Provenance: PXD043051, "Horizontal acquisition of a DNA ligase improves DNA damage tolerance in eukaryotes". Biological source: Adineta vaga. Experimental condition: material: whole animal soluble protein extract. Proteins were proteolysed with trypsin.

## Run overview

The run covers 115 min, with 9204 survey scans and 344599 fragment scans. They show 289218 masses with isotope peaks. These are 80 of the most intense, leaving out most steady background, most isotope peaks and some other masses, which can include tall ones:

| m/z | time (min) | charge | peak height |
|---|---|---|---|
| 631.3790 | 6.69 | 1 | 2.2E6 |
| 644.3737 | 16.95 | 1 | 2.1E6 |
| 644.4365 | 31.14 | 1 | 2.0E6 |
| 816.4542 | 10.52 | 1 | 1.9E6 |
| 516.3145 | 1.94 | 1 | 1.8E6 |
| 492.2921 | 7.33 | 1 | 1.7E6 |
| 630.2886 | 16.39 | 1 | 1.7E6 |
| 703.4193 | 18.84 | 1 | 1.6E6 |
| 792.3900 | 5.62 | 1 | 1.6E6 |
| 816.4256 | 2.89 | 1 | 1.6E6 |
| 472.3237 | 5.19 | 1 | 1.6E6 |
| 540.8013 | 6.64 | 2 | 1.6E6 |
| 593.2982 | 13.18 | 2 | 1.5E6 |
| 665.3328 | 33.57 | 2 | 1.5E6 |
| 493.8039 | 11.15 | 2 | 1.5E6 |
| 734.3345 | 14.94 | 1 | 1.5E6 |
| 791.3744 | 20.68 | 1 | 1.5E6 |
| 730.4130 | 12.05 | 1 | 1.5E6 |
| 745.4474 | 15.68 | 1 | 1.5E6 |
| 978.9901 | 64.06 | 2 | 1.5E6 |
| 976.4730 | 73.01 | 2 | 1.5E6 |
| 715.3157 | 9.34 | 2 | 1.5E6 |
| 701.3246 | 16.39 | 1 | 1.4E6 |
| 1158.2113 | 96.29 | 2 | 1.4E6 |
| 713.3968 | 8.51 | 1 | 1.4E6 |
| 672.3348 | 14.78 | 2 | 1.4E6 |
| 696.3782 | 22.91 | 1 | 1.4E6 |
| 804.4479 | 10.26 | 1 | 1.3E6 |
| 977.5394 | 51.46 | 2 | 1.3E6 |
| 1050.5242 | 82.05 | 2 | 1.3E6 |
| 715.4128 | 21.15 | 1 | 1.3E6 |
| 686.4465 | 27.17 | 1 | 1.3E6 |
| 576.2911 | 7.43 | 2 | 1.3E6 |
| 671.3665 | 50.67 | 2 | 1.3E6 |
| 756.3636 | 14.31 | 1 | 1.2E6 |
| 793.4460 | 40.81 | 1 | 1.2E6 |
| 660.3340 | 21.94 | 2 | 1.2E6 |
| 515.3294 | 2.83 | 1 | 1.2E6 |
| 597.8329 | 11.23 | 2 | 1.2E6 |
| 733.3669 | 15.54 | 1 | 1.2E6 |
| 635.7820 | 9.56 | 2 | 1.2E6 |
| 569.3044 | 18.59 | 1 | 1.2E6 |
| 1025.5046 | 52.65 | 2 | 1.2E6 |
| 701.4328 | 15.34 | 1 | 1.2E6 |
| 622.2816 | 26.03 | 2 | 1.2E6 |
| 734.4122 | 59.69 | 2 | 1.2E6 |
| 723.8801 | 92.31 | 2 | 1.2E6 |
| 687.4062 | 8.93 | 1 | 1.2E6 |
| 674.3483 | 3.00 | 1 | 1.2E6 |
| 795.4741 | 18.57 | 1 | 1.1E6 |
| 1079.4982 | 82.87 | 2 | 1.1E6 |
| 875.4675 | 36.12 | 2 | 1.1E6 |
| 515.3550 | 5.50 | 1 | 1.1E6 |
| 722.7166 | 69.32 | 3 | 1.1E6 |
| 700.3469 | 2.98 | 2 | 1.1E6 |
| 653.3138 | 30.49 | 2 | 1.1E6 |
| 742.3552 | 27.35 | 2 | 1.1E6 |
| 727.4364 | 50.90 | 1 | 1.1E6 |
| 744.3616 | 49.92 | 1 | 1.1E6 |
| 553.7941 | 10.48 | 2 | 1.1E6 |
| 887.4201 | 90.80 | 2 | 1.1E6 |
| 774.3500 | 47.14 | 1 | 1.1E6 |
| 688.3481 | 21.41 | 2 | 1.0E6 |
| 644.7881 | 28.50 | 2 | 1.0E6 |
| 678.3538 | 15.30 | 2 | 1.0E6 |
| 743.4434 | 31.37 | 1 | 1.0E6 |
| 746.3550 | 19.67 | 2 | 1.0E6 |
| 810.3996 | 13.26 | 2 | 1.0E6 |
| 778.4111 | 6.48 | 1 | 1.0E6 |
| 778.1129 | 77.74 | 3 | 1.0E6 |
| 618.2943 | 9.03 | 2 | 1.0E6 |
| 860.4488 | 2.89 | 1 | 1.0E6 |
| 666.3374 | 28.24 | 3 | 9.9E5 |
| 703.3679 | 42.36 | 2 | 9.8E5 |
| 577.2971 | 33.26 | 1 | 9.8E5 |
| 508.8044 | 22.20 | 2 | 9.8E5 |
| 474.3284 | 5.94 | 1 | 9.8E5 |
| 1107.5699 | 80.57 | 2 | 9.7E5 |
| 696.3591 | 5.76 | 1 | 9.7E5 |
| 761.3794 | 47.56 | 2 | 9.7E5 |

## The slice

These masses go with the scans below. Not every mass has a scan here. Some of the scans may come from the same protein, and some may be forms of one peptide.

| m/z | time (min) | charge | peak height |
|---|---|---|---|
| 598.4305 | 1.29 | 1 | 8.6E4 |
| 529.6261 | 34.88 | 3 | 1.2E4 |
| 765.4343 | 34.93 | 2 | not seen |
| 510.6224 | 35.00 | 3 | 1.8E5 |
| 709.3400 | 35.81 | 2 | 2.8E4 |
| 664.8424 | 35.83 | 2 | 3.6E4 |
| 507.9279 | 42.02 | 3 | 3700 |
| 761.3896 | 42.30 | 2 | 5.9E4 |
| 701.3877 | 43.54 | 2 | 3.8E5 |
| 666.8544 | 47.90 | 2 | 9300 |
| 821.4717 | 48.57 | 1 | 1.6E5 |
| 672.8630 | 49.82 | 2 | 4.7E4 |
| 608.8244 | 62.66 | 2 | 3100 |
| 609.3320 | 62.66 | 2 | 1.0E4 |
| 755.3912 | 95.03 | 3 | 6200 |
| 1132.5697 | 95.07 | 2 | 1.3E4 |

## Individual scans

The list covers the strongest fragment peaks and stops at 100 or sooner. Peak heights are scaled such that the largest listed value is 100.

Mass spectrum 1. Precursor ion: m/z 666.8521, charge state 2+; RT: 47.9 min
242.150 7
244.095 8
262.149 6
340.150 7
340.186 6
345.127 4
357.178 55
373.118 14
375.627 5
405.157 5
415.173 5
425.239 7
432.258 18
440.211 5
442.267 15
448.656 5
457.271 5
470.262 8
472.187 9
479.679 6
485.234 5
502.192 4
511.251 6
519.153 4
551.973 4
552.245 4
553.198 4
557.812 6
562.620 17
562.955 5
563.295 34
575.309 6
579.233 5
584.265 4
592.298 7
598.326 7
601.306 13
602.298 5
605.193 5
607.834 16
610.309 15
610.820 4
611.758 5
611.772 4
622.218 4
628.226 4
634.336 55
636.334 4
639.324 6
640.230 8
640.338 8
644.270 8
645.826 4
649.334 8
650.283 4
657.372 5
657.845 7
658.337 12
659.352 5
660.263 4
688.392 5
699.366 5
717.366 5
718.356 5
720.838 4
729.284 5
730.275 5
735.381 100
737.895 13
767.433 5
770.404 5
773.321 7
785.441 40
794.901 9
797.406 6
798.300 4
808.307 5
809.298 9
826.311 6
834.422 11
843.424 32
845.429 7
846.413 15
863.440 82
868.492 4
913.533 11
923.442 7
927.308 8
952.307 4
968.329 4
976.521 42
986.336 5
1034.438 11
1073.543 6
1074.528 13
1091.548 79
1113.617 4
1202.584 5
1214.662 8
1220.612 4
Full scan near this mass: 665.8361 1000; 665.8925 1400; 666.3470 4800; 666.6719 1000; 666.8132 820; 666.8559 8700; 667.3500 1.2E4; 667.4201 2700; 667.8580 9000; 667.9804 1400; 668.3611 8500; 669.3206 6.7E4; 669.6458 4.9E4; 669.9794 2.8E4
What each peak is:
y2: 262.149
y4: 432.258
y5: 563.295
y6: 634.336
y7: 735.381
y8: 863.440
y9: 976.521
y10: 1091.548
y11++: 610.309
b2: 242.150
b3: 357.178
b4: 470.262
b5: 598.326
b6: 699.366
b7: 770.404
y7-H2O: 717.366
y7-NH3: 718.356
y8-H2O: 845.429
y8-NH3: 846.413
y10-H2O: 1073.543
y10-NH3: 1074.528
y11-NH3: 1202.584
y11-H2O++: 601.306
b3-NH3: 340.150
a4: 442.267
parent-H2O++: 657.845
parent-NH3++: 658.337
int. QDLQ: 485.234
What it could be:
* LQDLQTAMGISR: confident, 99%
From: Uncharacterized protein (VCS650_LOCUS28737, A0A815AKG2, Adineta steineri)

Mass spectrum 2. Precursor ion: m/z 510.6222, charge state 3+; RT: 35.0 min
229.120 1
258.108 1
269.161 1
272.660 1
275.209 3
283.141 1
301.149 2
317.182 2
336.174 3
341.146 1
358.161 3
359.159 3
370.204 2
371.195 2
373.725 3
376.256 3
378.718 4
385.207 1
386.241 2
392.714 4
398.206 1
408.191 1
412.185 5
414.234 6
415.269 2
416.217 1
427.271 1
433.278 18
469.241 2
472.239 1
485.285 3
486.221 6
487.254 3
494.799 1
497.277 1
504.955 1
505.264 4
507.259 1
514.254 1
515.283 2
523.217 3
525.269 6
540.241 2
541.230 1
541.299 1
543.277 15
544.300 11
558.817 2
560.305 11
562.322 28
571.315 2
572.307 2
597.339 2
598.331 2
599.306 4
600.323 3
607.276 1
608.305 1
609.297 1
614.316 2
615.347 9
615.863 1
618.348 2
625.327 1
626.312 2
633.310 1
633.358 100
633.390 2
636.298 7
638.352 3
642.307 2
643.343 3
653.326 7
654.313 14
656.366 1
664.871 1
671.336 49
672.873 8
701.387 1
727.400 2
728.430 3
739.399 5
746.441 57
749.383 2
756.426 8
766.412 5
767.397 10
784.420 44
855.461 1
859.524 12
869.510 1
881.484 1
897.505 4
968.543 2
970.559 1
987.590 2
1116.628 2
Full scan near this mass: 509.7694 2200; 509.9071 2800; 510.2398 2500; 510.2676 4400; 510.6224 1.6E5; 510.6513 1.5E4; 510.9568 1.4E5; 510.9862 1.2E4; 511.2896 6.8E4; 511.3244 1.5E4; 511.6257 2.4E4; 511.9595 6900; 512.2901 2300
What each peak is:
y2: 275.209
y3: 376.256
y4: 433.278
y5: 562.322
y6: 633.358
y6++: 317.182
y7: 746.441
y7++: 373.725
y8: 859.524
y9: 987.590
y10: 1116.628
y10++: 558.817
y12++: 672.873
b3: 301.149
b4: 414.234
b5: 543.277
b6: 671.336
b6++: 336.174
b7: 784.420
b7++: 392.714
b8: 897.505
b9: 968.543
y4-H2O: 415.269
y5-H2O++: 272.660
y7-H2O: 728.430
y9-NH3: 970.559
y9-H2O++: 485.285
b3-H2O: 283.141
b5-H2O: 525.269
b6-H2O: 653.326
b6-NH3: 654.313
b7-H2O: 766.412
b7-NH3: 767.397
a4: 386.241
a5: 515.283
a6: 643.343
a7: 756.426
a8: 869.510
int. DL: 229.120
int. EQ: 258.108
int. DLE: 358.161
int. AEGT: 359.159
int. LEQ: 371.195
int. EGTK: 416.217
int. DLEQ: 486.221
What it could be:
* GKDLEQIIAEGTKK: tentative, 50%
* GKDIEQIIAEGTKK: tentative, 50%
These differ only by I and L, which have the same mass.
From: Large ribosomal subunit protein P2 (EDS130_LOCUS2114, A0A813P265, Adineta ricciae)

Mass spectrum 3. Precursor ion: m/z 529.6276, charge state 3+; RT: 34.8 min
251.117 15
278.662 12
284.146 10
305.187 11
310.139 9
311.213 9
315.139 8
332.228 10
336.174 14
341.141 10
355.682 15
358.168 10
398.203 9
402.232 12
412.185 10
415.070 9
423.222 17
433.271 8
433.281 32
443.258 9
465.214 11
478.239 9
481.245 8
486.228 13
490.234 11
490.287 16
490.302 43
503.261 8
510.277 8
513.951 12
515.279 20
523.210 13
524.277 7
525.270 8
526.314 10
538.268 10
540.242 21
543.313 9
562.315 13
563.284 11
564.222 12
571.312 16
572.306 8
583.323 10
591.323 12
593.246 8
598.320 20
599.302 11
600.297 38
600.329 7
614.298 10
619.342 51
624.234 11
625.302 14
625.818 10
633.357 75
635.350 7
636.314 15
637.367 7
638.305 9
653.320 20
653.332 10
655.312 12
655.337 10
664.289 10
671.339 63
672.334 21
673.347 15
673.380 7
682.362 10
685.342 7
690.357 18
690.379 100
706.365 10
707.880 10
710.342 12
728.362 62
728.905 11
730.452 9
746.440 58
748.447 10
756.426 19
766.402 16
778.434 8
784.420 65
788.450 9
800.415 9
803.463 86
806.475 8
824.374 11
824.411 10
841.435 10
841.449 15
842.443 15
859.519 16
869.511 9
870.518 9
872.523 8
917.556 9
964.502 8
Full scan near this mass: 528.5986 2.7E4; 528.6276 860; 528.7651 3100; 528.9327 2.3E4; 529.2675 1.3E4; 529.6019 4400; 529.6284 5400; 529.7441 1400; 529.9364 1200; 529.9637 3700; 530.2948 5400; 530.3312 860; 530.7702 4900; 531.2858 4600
What each peak is:
y2: 332.228
y3: 433.281
y4: 490.302
y5: 619.342
y6: 690.379
y7: 803.463
y7++: 402.232
b6: 671.339
b6++: 336.174
b7: 784.420
y6-NH3: 673.347
y11-NH3++: 635.350
y13-H2O++: 756.426
b5-H2O: 525.270
b6-H2O: 653.320
b7-H2O: 766.402
What it could be:
* GKDLEQIIAEGTK[+57.0215]K: doubtful, 35%
* GKDIEQIIAEGTK[+57.0215]K: doubtful, 35%
* GKDLEQIIAEGTKK[+57.0215]: doubtful, 5%
From: Large ribosomal subunit protein P2 (EDS130_LOCUS2114, A0A813P265, Adineta ricciae), if the peptide is right

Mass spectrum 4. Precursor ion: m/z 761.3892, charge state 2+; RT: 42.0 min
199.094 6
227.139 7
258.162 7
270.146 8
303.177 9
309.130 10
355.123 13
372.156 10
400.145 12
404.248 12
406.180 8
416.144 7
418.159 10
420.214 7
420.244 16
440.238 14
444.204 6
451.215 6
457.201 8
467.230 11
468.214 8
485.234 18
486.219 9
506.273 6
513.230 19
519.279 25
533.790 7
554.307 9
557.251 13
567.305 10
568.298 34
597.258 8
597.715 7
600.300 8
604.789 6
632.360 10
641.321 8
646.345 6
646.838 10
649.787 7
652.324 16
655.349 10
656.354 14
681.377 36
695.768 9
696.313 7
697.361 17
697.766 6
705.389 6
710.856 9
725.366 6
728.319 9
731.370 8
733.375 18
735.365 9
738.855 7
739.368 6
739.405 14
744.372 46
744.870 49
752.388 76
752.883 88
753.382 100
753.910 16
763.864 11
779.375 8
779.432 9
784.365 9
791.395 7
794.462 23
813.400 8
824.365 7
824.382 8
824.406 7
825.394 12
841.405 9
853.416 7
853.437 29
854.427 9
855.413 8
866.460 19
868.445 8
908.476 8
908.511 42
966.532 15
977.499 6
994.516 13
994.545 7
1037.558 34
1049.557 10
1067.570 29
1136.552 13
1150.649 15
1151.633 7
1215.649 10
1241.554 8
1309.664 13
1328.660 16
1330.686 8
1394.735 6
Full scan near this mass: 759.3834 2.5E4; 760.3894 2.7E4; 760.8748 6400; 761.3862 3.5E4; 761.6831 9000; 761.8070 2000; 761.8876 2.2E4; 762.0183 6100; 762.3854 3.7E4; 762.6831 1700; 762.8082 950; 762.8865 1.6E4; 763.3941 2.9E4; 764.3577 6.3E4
What each peak is:
y2: 303.177
y3: 440.238
y4: 568.298
y5: 681.377
y6: 794.462
y7: 908.511
y8: 1037.558
y8++: 519.279
y9: 1150.649
y11++: 697.361
b3: 372.156
b4: 485.234
b6: 728.319
b7: 841.405
y9-NH3++: 567.305
b3-NH3: 355.123
b4-H2O: 467.230
b4-NH3: 468.214
b5-NH3: 597.258
b7-NH3: 824.382
parent-H2O++: 752.388
parent-NH3++: 752.883
int. NELE: 486.219
parent-NH3++ iso1: 753.382
What it could be:
* QNELENLIQHQR: confident, 99%
From: Uncharacterized protein (VCS650_LOCUS28737, A0A815AKG2, Adineta steineri)
Looks chimeric with: GHNFTLNATFSSVK [z=2] - b3 309.130, y4 420.244, b5 557.251, y7 739.405, y8 853.437, b8 855.413, y9 966.532, y10 1067.570

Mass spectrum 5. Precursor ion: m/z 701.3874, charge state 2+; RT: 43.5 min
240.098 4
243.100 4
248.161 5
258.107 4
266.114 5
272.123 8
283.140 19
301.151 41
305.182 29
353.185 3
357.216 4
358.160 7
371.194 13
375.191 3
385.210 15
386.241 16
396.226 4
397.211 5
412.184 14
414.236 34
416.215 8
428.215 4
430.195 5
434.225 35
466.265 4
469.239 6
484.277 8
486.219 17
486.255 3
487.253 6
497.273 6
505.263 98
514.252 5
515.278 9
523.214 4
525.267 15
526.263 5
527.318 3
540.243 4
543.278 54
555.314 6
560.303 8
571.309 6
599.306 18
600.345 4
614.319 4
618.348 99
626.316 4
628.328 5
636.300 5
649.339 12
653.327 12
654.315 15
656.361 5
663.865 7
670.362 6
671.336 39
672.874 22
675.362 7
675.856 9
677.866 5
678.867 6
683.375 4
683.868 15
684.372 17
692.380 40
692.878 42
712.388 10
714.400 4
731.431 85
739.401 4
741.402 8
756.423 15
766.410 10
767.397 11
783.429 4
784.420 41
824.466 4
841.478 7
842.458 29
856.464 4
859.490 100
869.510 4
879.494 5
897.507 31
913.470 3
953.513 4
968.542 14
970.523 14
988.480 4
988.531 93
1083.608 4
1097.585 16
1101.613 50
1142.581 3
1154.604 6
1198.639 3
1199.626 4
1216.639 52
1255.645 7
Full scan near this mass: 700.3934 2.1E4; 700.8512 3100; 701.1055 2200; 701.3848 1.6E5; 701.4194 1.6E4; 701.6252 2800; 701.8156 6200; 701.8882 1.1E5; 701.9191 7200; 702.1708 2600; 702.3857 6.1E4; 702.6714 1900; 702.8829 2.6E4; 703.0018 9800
What each peak is:
y2: 248.161
y3: 305.182
y4: 434.225
y5: 505.263
y6: 618.348
y7: 731.431
y8: 859.490
y9: 988.531
y10: 1101.613
y11: 1216.639
y12++: 672.874
b3: 301.151
b4: 414.236
b5: 543.278
b6: 671.336
b7: 784.420
b8: 897.507
b9: 968.542
b10: 1097.585
b11: 1154.604
b12: 1255.645
b12++: 628.328
y4-H2O: 416.215
y5-H2O: 487.253
y7-NH3: 714.400
y7-H2O++: 357.216
y8-H2O: 841.478
y8-NH3: 842.458
y9-H2O: 970.523
y9-NH3++: 486.255
y10-H2O: 1083.608
y11-H2O: 1198.639
y11-NH3: 1199.626
y12-H2O++: 663.865
b3-H2O: 283.140
b4-H2O: 396.226
b4-NH3: 397.211
b5-H2O: 525.267
b6-H2O: 653.327
b6-NH3: 654.315
b7-H2O: 766.410
b7-NH3: 767.397
b8-H2O: 879.494
a4: 386.241
a7: 756.423
a8: 869.510
parent-H2O++: 692.380
int. EQ-H2O: 240.098
int. EQ: 258.107
int. LEQ-H2O: 353.185
int. DLE: 358.160
int. LEQ: 371.194
int. LEQI: 484.277
int. DLEQ: 486.219
parent-H2O++ iso1: 692.878
What it could be:
* GKDLEQIIAEGTK: tentative, 50%
* GKDIEQIIAEGTK: tentative, 50%
These differ only by I and L, which have the same mass.
From: Large ribosomal subunit protein P2 (EDS130_LOCUS2114, A0A813P265, Adineta ricciae)

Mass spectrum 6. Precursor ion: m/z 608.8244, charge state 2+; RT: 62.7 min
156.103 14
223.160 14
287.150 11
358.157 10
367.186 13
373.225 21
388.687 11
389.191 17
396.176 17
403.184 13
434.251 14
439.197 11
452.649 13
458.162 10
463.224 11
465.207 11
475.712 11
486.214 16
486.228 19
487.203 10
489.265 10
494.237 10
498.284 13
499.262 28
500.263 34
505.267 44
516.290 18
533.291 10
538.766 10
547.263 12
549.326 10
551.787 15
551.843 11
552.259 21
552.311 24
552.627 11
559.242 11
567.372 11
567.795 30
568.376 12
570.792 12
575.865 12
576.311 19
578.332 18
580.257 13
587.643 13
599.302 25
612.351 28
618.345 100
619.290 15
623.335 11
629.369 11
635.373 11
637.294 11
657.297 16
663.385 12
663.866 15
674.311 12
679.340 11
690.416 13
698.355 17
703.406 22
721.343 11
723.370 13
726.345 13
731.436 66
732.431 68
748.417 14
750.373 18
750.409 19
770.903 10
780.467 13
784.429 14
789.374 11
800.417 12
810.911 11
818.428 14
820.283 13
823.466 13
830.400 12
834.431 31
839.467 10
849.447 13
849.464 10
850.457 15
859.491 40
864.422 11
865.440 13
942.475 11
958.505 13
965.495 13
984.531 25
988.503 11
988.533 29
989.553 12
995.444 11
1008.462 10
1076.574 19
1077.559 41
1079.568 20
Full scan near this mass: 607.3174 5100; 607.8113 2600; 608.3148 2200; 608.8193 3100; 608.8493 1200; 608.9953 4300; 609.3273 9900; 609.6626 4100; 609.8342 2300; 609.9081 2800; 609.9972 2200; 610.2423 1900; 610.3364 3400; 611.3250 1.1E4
What each peak is:
y5: 505.267
y6: 618.345
y7: 731.436
y8: 859.491
y9: 988.533
b3: 358.157
b4: 486.214
b5: 599.302
What it could be:
* DLEQIIAEGTK: tentative, 50%
* DIEQIIAEGTK: tentative, 50%
These differ only by I and L, which have the same mass.
From: Large ribosomal subunit protein P2 (EDS130_LOCUS2114, A0A813P265, Adineta ricciae)

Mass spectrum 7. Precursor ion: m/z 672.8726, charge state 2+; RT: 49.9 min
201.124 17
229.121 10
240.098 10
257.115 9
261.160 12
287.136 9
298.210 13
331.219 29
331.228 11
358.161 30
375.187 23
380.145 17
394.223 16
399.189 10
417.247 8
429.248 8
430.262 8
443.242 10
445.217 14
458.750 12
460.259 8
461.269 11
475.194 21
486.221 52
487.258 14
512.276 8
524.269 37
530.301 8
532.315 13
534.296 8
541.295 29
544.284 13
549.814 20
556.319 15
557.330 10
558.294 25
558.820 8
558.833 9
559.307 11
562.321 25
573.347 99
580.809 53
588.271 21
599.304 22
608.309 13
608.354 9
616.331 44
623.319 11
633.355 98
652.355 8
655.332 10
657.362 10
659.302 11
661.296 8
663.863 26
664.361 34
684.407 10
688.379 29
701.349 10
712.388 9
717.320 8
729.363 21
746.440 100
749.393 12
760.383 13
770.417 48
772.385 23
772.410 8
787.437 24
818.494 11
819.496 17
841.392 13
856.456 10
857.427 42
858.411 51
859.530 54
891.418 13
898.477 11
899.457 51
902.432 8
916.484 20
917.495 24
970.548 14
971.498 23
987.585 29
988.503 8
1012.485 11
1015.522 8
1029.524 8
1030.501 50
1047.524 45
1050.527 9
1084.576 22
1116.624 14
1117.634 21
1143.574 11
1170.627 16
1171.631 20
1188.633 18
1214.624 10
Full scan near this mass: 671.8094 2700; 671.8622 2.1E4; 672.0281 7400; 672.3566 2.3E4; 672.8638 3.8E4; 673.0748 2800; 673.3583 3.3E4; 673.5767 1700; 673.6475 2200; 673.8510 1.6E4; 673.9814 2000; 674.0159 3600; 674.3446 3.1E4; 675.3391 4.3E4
What each peak is:
y5: 562.321
y6: 633.355
y7: 746.440
y8: 859.530
y8++: 430.262
y9: 987.585
y10: 1116.624
y10++: 558.820
b2: 229.121
b3: 358.161
b4: 486.221
b5: 599.304
b6: 712.388
y6-NH3: 616.331
y9-NH3: 970.548
y10-H2O++: 549.814
a2: 201.124
parent-H2O++: 663.863
parent-NH3++: 664.361
int. IIA: 298.210
What it could be:
* DLEQIIAEGTKK: tentative, 50%
* DIEQIIAEGTKK: tentative, 50%
These differ only by I and L, which have the same mass.
From: Large ribosomal subunit protein P2 (EDS130_LOCUS2114, A0A813P265, Adineta ricciae)

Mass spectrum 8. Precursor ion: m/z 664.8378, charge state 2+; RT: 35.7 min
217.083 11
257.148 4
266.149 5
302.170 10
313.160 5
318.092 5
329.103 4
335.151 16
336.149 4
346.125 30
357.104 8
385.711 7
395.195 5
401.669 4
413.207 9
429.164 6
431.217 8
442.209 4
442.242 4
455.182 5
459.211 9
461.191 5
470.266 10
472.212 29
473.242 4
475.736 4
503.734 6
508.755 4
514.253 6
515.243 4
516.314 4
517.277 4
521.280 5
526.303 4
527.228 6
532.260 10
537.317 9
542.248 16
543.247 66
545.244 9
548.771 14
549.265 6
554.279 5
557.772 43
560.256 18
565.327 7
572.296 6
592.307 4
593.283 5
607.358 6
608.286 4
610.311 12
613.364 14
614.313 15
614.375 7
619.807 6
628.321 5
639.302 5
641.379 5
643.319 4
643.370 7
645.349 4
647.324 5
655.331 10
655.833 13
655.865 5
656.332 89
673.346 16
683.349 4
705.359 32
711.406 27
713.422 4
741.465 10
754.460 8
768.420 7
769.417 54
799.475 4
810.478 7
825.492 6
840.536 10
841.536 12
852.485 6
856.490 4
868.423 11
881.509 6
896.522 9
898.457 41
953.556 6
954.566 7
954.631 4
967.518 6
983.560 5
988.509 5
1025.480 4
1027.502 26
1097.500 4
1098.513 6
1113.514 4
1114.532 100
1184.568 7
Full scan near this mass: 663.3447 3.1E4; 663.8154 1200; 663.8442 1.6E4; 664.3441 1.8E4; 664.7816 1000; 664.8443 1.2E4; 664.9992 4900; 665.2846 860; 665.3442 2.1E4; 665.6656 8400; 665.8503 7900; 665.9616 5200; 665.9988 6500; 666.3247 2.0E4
What each peak is:
y2: 335.151
y3: 472.212
y4: 543.247
y5: 656.332
y6: 769.417
y7: 898.457
y9: 1114.532
y9++: 557.772
y10++: 614.313
b4: 431.217
b5: 560.256
b6: 673.346
y3-NH3: 455.182
y5-NH3: 639.302
y9-NH3: 1097.500
y9-H2O++: 548.771
y9-NH3++: 549.265
b4-H2O: 413.207
b5-H2O: 542.248
b6-H2O: 655.331
b7-H2O: 768.420
a5: 532.260
a6: 645.349
parent-H2O++: 655.833
int. TD: 217.083
int. TDE: 346.125
int. LTDE: 459.211
What it could be:
* TLTDELLAHC[+57.0215]R: confident, 99%
From: EF-hand domain-containing protein (EDS130_LOCUS6682, A0A813VI21, Adineta ricciae)

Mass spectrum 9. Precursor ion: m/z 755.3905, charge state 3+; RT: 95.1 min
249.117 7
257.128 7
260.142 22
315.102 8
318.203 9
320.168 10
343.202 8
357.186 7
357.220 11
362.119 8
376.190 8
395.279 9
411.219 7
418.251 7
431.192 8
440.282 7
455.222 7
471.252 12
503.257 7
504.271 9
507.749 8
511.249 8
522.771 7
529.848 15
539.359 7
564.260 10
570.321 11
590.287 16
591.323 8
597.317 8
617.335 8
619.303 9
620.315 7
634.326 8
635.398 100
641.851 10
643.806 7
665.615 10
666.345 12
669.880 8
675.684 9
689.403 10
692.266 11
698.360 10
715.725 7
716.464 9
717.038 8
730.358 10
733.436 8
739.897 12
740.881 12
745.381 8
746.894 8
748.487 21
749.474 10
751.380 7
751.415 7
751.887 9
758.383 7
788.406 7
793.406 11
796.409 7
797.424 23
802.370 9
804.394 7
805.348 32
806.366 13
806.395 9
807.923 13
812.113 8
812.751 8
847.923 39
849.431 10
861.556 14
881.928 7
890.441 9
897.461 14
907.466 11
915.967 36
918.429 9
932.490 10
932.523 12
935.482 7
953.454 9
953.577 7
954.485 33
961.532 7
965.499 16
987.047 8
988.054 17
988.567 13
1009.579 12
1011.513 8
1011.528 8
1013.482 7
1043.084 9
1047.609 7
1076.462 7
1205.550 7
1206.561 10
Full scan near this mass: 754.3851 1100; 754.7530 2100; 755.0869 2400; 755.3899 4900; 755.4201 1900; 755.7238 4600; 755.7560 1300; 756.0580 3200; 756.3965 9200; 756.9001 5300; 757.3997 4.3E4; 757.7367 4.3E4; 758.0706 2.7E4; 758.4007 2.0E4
What each peak is:
y4: 504.271
y5: 619.303
y11++: 666.345
y12++: 739.897
y13++: 804.394
y14++: 847.923
y15++: 897.461
y16++: 954.485
b5: 471.252
b6: 570.321
y3-H2O: 357.220
What it could be:
* SGVINVSEFVDAWLKDESIR: fairly confident, 90%
From: EF-hand domain-containing protein (EDS130_LOCUS6682, A0A813VI21, Adineta ricciae)

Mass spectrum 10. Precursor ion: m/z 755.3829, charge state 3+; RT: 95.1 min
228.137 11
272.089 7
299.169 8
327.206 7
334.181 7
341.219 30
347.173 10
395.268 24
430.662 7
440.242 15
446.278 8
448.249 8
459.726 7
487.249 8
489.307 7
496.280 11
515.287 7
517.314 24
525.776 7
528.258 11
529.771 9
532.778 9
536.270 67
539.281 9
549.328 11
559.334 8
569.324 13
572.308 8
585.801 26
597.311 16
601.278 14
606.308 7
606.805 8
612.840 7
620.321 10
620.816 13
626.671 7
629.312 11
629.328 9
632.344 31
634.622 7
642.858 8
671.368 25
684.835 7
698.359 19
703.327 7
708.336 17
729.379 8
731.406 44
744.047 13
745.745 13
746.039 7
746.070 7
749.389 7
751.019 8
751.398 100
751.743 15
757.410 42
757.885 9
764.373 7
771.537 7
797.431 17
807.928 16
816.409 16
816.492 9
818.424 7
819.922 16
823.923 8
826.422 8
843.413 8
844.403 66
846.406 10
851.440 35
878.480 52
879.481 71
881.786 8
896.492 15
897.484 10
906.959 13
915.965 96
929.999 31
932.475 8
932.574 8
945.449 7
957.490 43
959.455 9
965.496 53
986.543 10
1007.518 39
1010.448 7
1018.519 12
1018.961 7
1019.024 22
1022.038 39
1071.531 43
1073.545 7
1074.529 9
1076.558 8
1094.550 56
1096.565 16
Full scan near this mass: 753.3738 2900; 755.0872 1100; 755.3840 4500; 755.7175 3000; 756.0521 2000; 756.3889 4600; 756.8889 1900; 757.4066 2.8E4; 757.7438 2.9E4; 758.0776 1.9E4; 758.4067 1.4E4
What each peak is:
y3: 446.278
y4: 517.314
y5: 632.344
y6: 731.406
y7: 878.480
y8: 1007.518
y9: 1094.550
y10++: 597.311
y16++: 896.492
y18++: 1018.519
b5: 601.278
b8: 844.403
b9: 957.490
b10: 1071.531
b10++: 536.270
b11++: 585.801
b12++: 629.312
y9-H2O: 1076.558
y13-H2O++: 751.398
y15-NH3++: 823.923
b12-H2O++: 620.321
b12-NH3++: 620.816
b13-H2O++: 684.835
a8: 816.409
parent-H2O+++: 749.389
y18++ iso1: 1019.024
What it could be:
* LDEDKSGVINVSEFVDAWLK: confident, 99%
From: EF-hand domain-containing protein (EDS130_LOCUS6682, A0A813VI21, Adineta ricciae)

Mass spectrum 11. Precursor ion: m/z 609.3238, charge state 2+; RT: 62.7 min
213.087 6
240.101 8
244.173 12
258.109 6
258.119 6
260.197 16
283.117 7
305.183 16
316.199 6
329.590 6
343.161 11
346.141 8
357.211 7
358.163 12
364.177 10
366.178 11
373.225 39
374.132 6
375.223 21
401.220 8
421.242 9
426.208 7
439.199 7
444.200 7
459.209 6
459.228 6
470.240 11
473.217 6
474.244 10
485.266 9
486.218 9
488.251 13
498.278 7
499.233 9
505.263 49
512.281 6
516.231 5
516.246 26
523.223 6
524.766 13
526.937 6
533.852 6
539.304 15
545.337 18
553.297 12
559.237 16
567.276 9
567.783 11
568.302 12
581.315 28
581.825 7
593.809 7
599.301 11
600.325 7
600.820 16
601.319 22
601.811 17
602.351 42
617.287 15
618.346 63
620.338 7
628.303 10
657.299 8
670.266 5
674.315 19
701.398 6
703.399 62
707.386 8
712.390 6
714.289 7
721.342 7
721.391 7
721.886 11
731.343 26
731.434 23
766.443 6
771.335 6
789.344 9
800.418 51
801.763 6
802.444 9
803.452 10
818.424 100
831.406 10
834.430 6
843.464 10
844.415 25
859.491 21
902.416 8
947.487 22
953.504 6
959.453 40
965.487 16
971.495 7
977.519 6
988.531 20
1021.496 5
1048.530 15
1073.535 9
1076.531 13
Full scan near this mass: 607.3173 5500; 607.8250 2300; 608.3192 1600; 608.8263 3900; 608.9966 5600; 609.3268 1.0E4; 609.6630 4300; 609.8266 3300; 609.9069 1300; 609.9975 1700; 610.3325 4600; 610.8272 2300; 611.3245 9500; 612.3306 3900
What each peak is:
y3: 305.183
y5: 505.263
y6: 618.346
y7: 731.434
y8: 859.491
y9: 988.531
b3: 358.163
b4: 486.218
b5: 599.301
b6: 712.390
y6-NH3: 601.319
y7-H2O++: 357.211
y8-H2O++: 421.242
y9-NH3: 971.495
What it could be:
* DLEQIIAEGTK picked at isotope +1: tentative, 50%
* DIEQIIAEGTK picked at isotope +1: tentative, 50%
These differ only by I and L, which have the same mass.
From: Large ribosomal subunit protein P2 (EDS130_LOCUS2114, A0A813P265, Adineta ricciae)

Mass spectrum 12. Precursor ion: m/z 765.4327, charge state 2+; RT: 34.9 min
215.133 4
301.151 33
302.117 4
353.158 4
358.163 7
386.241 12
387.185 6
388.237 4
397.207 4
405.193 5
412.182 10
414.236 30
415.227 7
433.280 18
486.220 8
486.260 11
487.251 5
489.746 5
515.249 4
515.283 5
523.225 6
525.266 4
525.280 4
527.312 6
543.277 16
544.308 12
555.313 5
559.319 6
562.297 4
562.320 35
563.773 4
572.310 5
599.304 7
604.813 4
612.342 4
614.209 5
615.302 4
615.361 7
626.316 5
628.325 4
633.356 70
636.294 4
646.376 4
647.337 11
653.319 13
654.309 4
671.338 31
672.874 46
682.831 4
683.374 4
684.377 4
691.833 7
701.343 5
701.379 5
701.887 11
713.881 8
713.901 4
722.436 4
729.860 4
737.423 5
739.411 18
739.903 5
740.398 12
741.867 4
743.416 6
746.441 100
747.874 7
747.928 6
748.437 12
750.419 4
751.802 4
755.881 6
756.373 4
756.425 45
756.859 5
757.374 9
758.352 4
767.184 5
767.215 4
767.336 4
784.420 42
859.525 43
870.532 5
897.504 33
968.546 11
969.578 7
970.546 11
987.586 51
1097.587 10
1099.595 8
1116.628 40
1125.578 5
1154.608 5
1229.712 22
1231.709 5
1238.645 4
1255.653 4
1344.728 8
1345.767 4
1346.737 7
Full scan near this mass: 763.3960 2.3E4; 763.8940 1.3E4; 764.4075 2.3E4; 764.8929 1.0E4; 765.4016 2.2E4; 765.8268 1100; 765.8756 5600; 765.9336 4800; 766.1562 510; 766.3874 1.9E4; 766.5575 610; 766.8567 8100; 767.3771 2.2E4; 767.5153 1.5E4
What each peak is:
y4: 433.280
y5: 562.320
y6: 633.356
y7: 746.441
y8: 859.525
y9: 987.586
y10: 1116.628
y11: 1229.712
y11++: 615.361
y12: 1344.728
y12++: 672.874
b3: 301.151
b4: 414.236
b5: 543.277
b6: 671.338
b7: 784.420
b8: 897.504
b9: 968.546
b10: 1097.587
b11: 1154.608
b12: 1255.653
b12++: 628.325
y5-H2O: 544.308
y9-H2O: 969.578
y10-NH3: 1099.595
b4-NH3: 397.207
b5-H2O: 525.266
b6-NH3: 654.309
b13-H2O++: 683.374
a4: 386.241
a5: 515.283
parent-H2O++: 756.425
int. DLE: 358.163
int. DLEQ: 486.220
int. KDLE: 486.260
What it could be:
* GKDLEQIIAEGTKK: tentative, 50%
* GKDIEQIIAEGTKK: tentative, 50%
These differ only by I and L, which have the same mass.
From: Large ribosomal subunit protein P2 (EDS130_LOCUS2114, A0A813P265, Adineta ricciae)

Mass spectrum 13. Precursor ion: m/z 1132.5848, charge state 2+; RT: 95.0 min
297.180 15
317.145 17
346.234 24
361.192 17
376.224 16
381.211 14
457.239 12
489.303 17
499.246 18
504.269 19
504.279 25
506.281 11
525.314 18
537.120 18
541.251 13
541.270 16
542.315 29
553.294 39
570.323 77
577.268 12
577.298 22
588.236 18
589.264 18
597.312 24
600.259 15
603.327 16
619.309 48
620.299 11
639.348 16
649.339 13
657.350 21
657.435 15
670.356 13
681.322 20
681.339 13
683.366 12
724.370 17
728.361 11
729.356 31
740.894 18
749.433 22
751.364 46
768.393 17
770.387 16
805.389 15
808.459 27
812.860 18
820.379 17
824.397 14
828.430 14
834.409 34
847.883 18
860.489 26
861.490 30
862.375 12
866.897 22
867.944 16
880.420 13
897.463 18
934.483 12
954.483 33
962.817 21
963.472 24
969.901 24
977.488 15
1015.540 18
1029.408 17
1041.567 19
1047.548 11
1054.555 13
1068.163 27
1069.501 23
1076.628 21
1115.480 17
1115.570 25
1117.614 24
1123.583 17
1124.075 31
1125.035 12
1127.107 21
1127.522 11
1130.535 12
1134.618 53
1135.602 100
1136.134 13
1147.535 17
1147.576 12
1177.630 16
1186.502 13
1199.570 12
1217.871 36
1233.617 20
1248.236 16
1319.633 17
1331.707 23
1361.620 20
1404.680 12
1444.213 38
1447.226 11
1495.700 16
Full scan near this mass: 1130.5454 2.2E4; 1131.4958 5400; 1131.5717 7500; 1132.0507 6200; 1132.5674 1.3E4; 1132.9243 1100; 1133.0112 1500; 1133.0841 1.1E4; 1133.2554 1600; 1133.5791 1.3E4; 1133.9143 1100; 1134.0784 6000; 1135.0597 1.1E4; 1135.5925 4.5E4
Same neutral mass as scan 9, in a different charge state and at about the same time. Shared peaks include that scan's b6, y4, y5, y15++ and y16++.
What each peak is:
y4: 504.279
y5: 619.309
y7: 860.489
y9: 1117.614
y11: 1331.707
y15++: 897.463
y16++: 954.483
b6: 570.323
b7: 657.350
b11: 1147.576
b13: 1404.680
b6-NH3: 553.294
b7-H2O: 639.348
b8-H2O: 768.393
b11-NH3: 1130.535
parent-H2O++: 1123.583
parent-NH3++: 1124.075
What it could be:
* SGVINVSEFVDAWLKDESIR: fairly confident, 90%
From: EF-hand domain-containing protein (EDS130_LOCUS6682, A0A813VI21, Adineta ricciae)

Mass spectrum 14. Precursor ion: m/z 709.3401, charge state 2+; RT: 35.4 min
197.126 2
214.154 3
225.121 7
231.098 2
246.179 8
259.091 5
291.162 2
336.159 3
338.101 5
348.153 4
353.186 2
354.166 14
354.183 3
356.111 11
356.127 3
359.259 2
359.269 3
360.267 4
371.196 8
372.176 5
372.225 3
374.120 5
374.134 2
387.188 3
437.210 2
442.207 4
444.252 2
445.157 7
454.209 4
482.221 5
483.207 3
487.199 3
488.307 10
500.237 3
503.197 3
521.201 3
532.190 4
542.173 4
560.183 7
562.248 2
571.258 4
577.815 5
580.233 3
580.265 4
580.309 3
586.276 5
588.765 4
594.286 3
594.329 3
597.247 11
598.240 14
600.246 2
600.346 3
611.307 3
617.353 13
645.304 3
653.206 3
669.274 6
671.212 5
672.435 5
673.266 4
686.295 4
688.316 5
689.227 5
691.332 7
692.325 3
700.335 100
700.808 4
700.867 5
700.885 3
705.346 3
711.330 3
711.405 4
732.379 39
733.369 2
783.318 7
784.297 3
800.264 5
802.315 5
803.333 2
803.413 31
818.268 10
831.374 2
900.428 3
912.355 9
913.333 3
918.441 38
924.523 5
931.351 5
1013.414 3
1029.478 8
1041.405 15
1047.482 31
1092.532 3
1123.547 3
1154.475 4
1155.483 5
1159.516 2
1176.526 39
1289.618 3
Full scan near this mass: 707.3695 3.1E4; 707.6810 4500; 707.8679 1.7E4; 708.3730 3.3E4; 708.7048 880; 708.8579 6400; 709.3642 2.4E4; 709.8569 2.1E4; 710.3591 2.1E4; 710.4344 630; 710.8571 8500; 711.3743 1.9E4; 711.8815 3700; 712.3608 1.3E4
What each peak is:
y2: 246.179
y3: 359.269
y4: 488.307
y5: 617.353
y6: 732.379
y7: 803.413
y8: 918.441
y9: 1047.482
y10: 1176.526
y10++: 588.765
y11: 1289.618
y11++: 645.304
b3: 371.196
b4: 500.237
b6: 686.295
y8-H2O: 900.428
y9-H2O: 1029.478
y10-NH3: 1159.516
y10-NH3++: 580.265
b2-NH3: 225.121
b3-H2O: 353.186
b3-NH3: 354.166
b4-H2O: 482.221
b4-NH3: 483.207
b5-H2O: 597.247
b5-NH3: 598.240
b6-NH3: 669.274
b7-H2O: 783.318
b7-NH3: 784.297
b8-H2O: 912.355
b8-NH3: 913.333
b9-H2O: 1041.405
b10-H2O: 1154.475
b10-NH3: 1155.483
a2: 214.154
parent-H2O++: 700.335
int. EE-CO: 231.098
int. EE: 259.091
int. EED-H2O: 356.111
int. IEE: 372.176
int. EED: 374.120
int. EEDA: 445.157
int. IEED: 487.199
What it could be:
* QIEEDADEEIVK: confident, 99%
From: Uncharacterized protein (VCS650_LOCUS28737, A0A815AKG2, Adineta steineri)

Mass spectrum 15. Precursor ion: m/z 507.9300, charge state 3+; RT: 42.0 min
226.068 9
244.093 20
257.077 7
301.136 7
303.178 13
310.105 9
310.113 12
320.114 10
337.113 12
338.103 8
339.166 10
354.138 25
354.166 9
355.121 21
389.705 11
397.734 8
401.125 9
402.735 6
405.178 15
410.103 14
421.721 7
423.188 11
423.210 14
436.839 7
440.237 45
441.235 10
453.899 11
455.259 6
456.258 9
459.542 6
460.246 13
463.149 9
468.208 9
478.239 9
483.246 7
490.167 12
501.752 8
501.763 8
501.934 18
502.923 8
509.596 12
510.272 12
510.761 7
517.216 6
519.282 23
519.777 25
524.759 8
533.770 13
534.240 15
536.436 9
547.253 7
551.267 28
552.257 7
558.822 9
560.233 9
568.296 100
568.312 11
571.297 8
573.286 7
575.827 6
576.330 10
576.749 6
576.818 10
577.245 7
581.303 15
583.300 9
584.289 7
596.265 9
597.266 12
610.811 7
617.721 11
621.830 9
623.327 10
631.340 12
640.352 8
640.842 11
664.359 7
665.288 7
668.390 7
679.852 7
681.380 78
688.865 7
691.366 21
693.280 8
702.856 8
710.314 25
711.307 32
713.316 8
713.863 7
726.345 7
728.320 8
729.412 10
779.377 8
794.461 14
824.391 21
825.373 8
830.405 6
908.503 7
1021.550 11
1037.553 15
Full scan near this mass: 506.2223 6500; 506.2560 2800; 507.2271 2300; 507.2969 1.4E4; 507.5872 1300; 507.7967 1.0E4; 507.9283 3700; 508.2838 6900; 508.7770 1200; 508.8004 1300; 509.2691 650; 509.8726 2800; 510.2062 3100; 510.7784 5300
The same neutral mass as scan 4, at another charge and at about the same time. Shared peaks include scan 4's y2, y3, y4, y5, y6, y7, y8 and y8++.
What each peak is:
y2: 303.178
y3: 440.237
y4: 568.296
y5: 681.380
y6: 794.461
y6++: 397.734
y7: 908.503
y8: 1037.553
y8++: 519.282
y9++: 575.827
y10++: 640.352
b6: 728.320
y3-NH3: 423.210
y4-NH3: 551.267
y5-NH3: 664.359
y8-H2O++: 510.272
y8-NH3++: 510.761
y10-H2O++: 631.340
b3-H2O: 354.138
b3-NH3: 355.121
b4-NH3: 468.208
b5-H2O: 596.265
b6-H2O: 710.314
b6-NH3: 711.307
b7-NH3: 824.391
parent-H2O+++: 501.934
int. NE: 244.093
What it could be:
* QNELENLIQHQR: confident, 99%
From: Uncharacterized protein (VCS650_LOCUS28737, A0A815AKG2, Adineta steineri)

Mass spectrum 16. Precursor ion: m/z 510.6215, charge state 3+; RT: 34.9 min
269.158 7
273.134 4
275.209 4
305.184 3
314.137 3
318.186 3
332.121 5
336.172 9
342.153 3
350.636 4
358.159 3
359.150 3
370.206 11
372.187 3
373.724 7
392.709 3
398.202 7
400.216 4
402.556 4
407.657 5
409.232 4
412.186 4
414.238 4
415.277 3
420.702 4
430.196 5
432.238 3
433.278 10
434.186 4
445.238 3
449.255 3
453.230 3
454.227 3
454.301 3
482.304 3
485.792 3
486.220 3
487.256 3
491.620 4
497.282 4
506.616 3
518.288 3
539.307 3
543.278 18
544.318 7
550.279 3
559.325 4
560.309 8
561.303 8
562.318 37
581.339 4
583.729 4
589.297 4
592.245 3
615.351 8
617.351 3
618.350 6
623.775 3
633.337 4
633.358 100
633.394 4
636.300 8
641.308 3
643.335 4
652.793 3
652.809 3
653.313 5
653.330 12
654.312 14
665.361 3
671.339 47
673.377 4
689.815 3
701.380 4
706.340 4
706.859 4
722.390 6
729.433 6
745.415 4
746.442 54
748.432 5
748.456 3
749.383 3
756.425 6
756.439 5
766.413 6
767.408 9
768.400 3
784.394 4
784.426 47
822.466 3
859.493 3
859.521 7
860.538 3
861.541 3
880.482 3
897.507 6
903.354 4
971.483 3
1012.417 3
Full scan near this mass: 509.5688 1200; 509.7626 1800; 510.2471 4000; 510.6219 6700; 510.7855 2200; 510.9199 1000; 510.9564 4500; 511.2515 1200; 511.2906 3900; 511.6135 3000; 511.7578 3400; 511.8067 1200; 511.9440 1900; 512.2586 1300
What each peak is:
y2: 275.209
y4: 433.278
y5: 562.318
y6: 633.358
y7: 746.442
y7++: 373.724
y8: 859.521
y11++: 615.351
y13+++: 491.620
b4: 414.238
b5: 543.278
b6: 671.339
b6++: 336.172
b7: 784.426
b7++: 392.709
b8: 897.507
b8++: 449.255
y5-H2O: 544.318
b6-H2O: 653.330
b6-NH3: 654.312
b7-H2O: 766.413
b7-NH3: 767.408
b8-NH3: 880.482
a7: 756.425
int. DLE: 358.159
int. DLEQ: 486.220
What it could be:
* GKDLEQIIAEGTKK: tentative, 50%
* GKDIEQIIAEGTKK: tentative, 50%
These differ only by I and L, which have the same mass.
From: Large ribosomal subunit protein P2 (EDS130_LOCUS2114, A0A813P265, Adineta ricciae)

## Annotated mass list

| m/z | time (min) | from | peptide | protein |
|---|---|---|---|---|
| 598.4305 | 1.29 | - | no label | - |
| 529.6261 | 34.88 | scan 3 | GKDLEQIIAEGTK[+57.0215]K (only a guess) | Large ribosomal subunit protein P2 (A0A813P265), if the peptide is right |
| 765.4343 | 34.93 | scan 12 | GKDLEQIIAEGTKK (I or L uncertain) | Large ribosomal subunit protein P2 (A0A813P265) |
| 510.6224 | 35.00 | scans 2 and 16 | GKDLEQIIAEGTKK (I or L uncertain) | Large ribosomal subunit protein P2 (A0A813P265) |
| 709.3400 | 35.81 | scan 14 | QIEEDADEEIVK | Uncharacterized protein (A0A815AKG2) |
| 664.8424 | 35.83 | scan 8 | TLTDELLAHC[+57.0215]R | EF-hand domain-containing protein (A0A813VI21) |
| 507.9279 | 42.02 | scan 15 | QNELENLIQHQR | Uncharacterized protein (A0A815AKG2) |
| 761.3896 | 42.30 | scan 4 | QNELENLIQHQR | Uncharacterized protein (A0A815AKG2) |
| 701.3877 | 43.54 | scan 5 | GKDLEQIIAEGTK (I or L uncertain) | Large ribosomal subunit protein P2 (A0A813P265) |
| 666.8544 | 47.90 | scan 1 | LQDLQTAMGISR | Uncharacterized protein (A0A815AKG2) |
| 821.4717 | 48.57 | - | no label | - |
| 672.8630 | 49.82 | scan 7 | DLEQIIAEGTKK (I or L uncertain) | Large ribosomal subunit protein P2 (A0A813P265) |
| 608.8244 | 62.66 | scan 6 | DLEQIIAEGTK (I or L uncertain) | Large ribosomal subunit protein P2 (A0A813P265) |
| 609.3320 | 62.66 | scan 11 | DLEQIIAEGTK picked at isotope +1 (I or L uncertain) | Large ribosomal subunit protein P2 (A0A813P265) |
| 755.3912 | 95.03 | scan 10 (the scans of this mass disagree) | LDEDKSGVINVSEFVDAWLK | EF-hand domain-containing protein (A0A813VI21) |
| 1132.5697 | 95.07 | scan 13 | SGVINVSEFVDAWLKDESIR | EF-hand domain-containing protein (A0A813VI21) |

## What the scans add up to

- Scans 1, 4, 14 and 15: 3 peptides of Uncharacterized protein (VCS650_LOCUS28737, A0A815AKG2, Adineta steineri). These scans cover residues 137-148, 432-443 and 470-481 of its 526 residues.
- Scans 2, 5, 6, 7, 11, 12 and 16: 4 peptides of Large ribosomal subunit protein P2 (EDS130_LOCUS2114, A0A813P265, Adineta ricciae). These scans cover residues 48-61 of its 118 residues. Scan 3 may belong here too.
- Scans 8, 9, 10 and 13: 3 peptides of EF-hand domain-containing protein (EDS130_LOCUS6682, A0A813VI21, Adineta ricciae). These scans cover residues 14-24 and 169-193 of its 198 residues.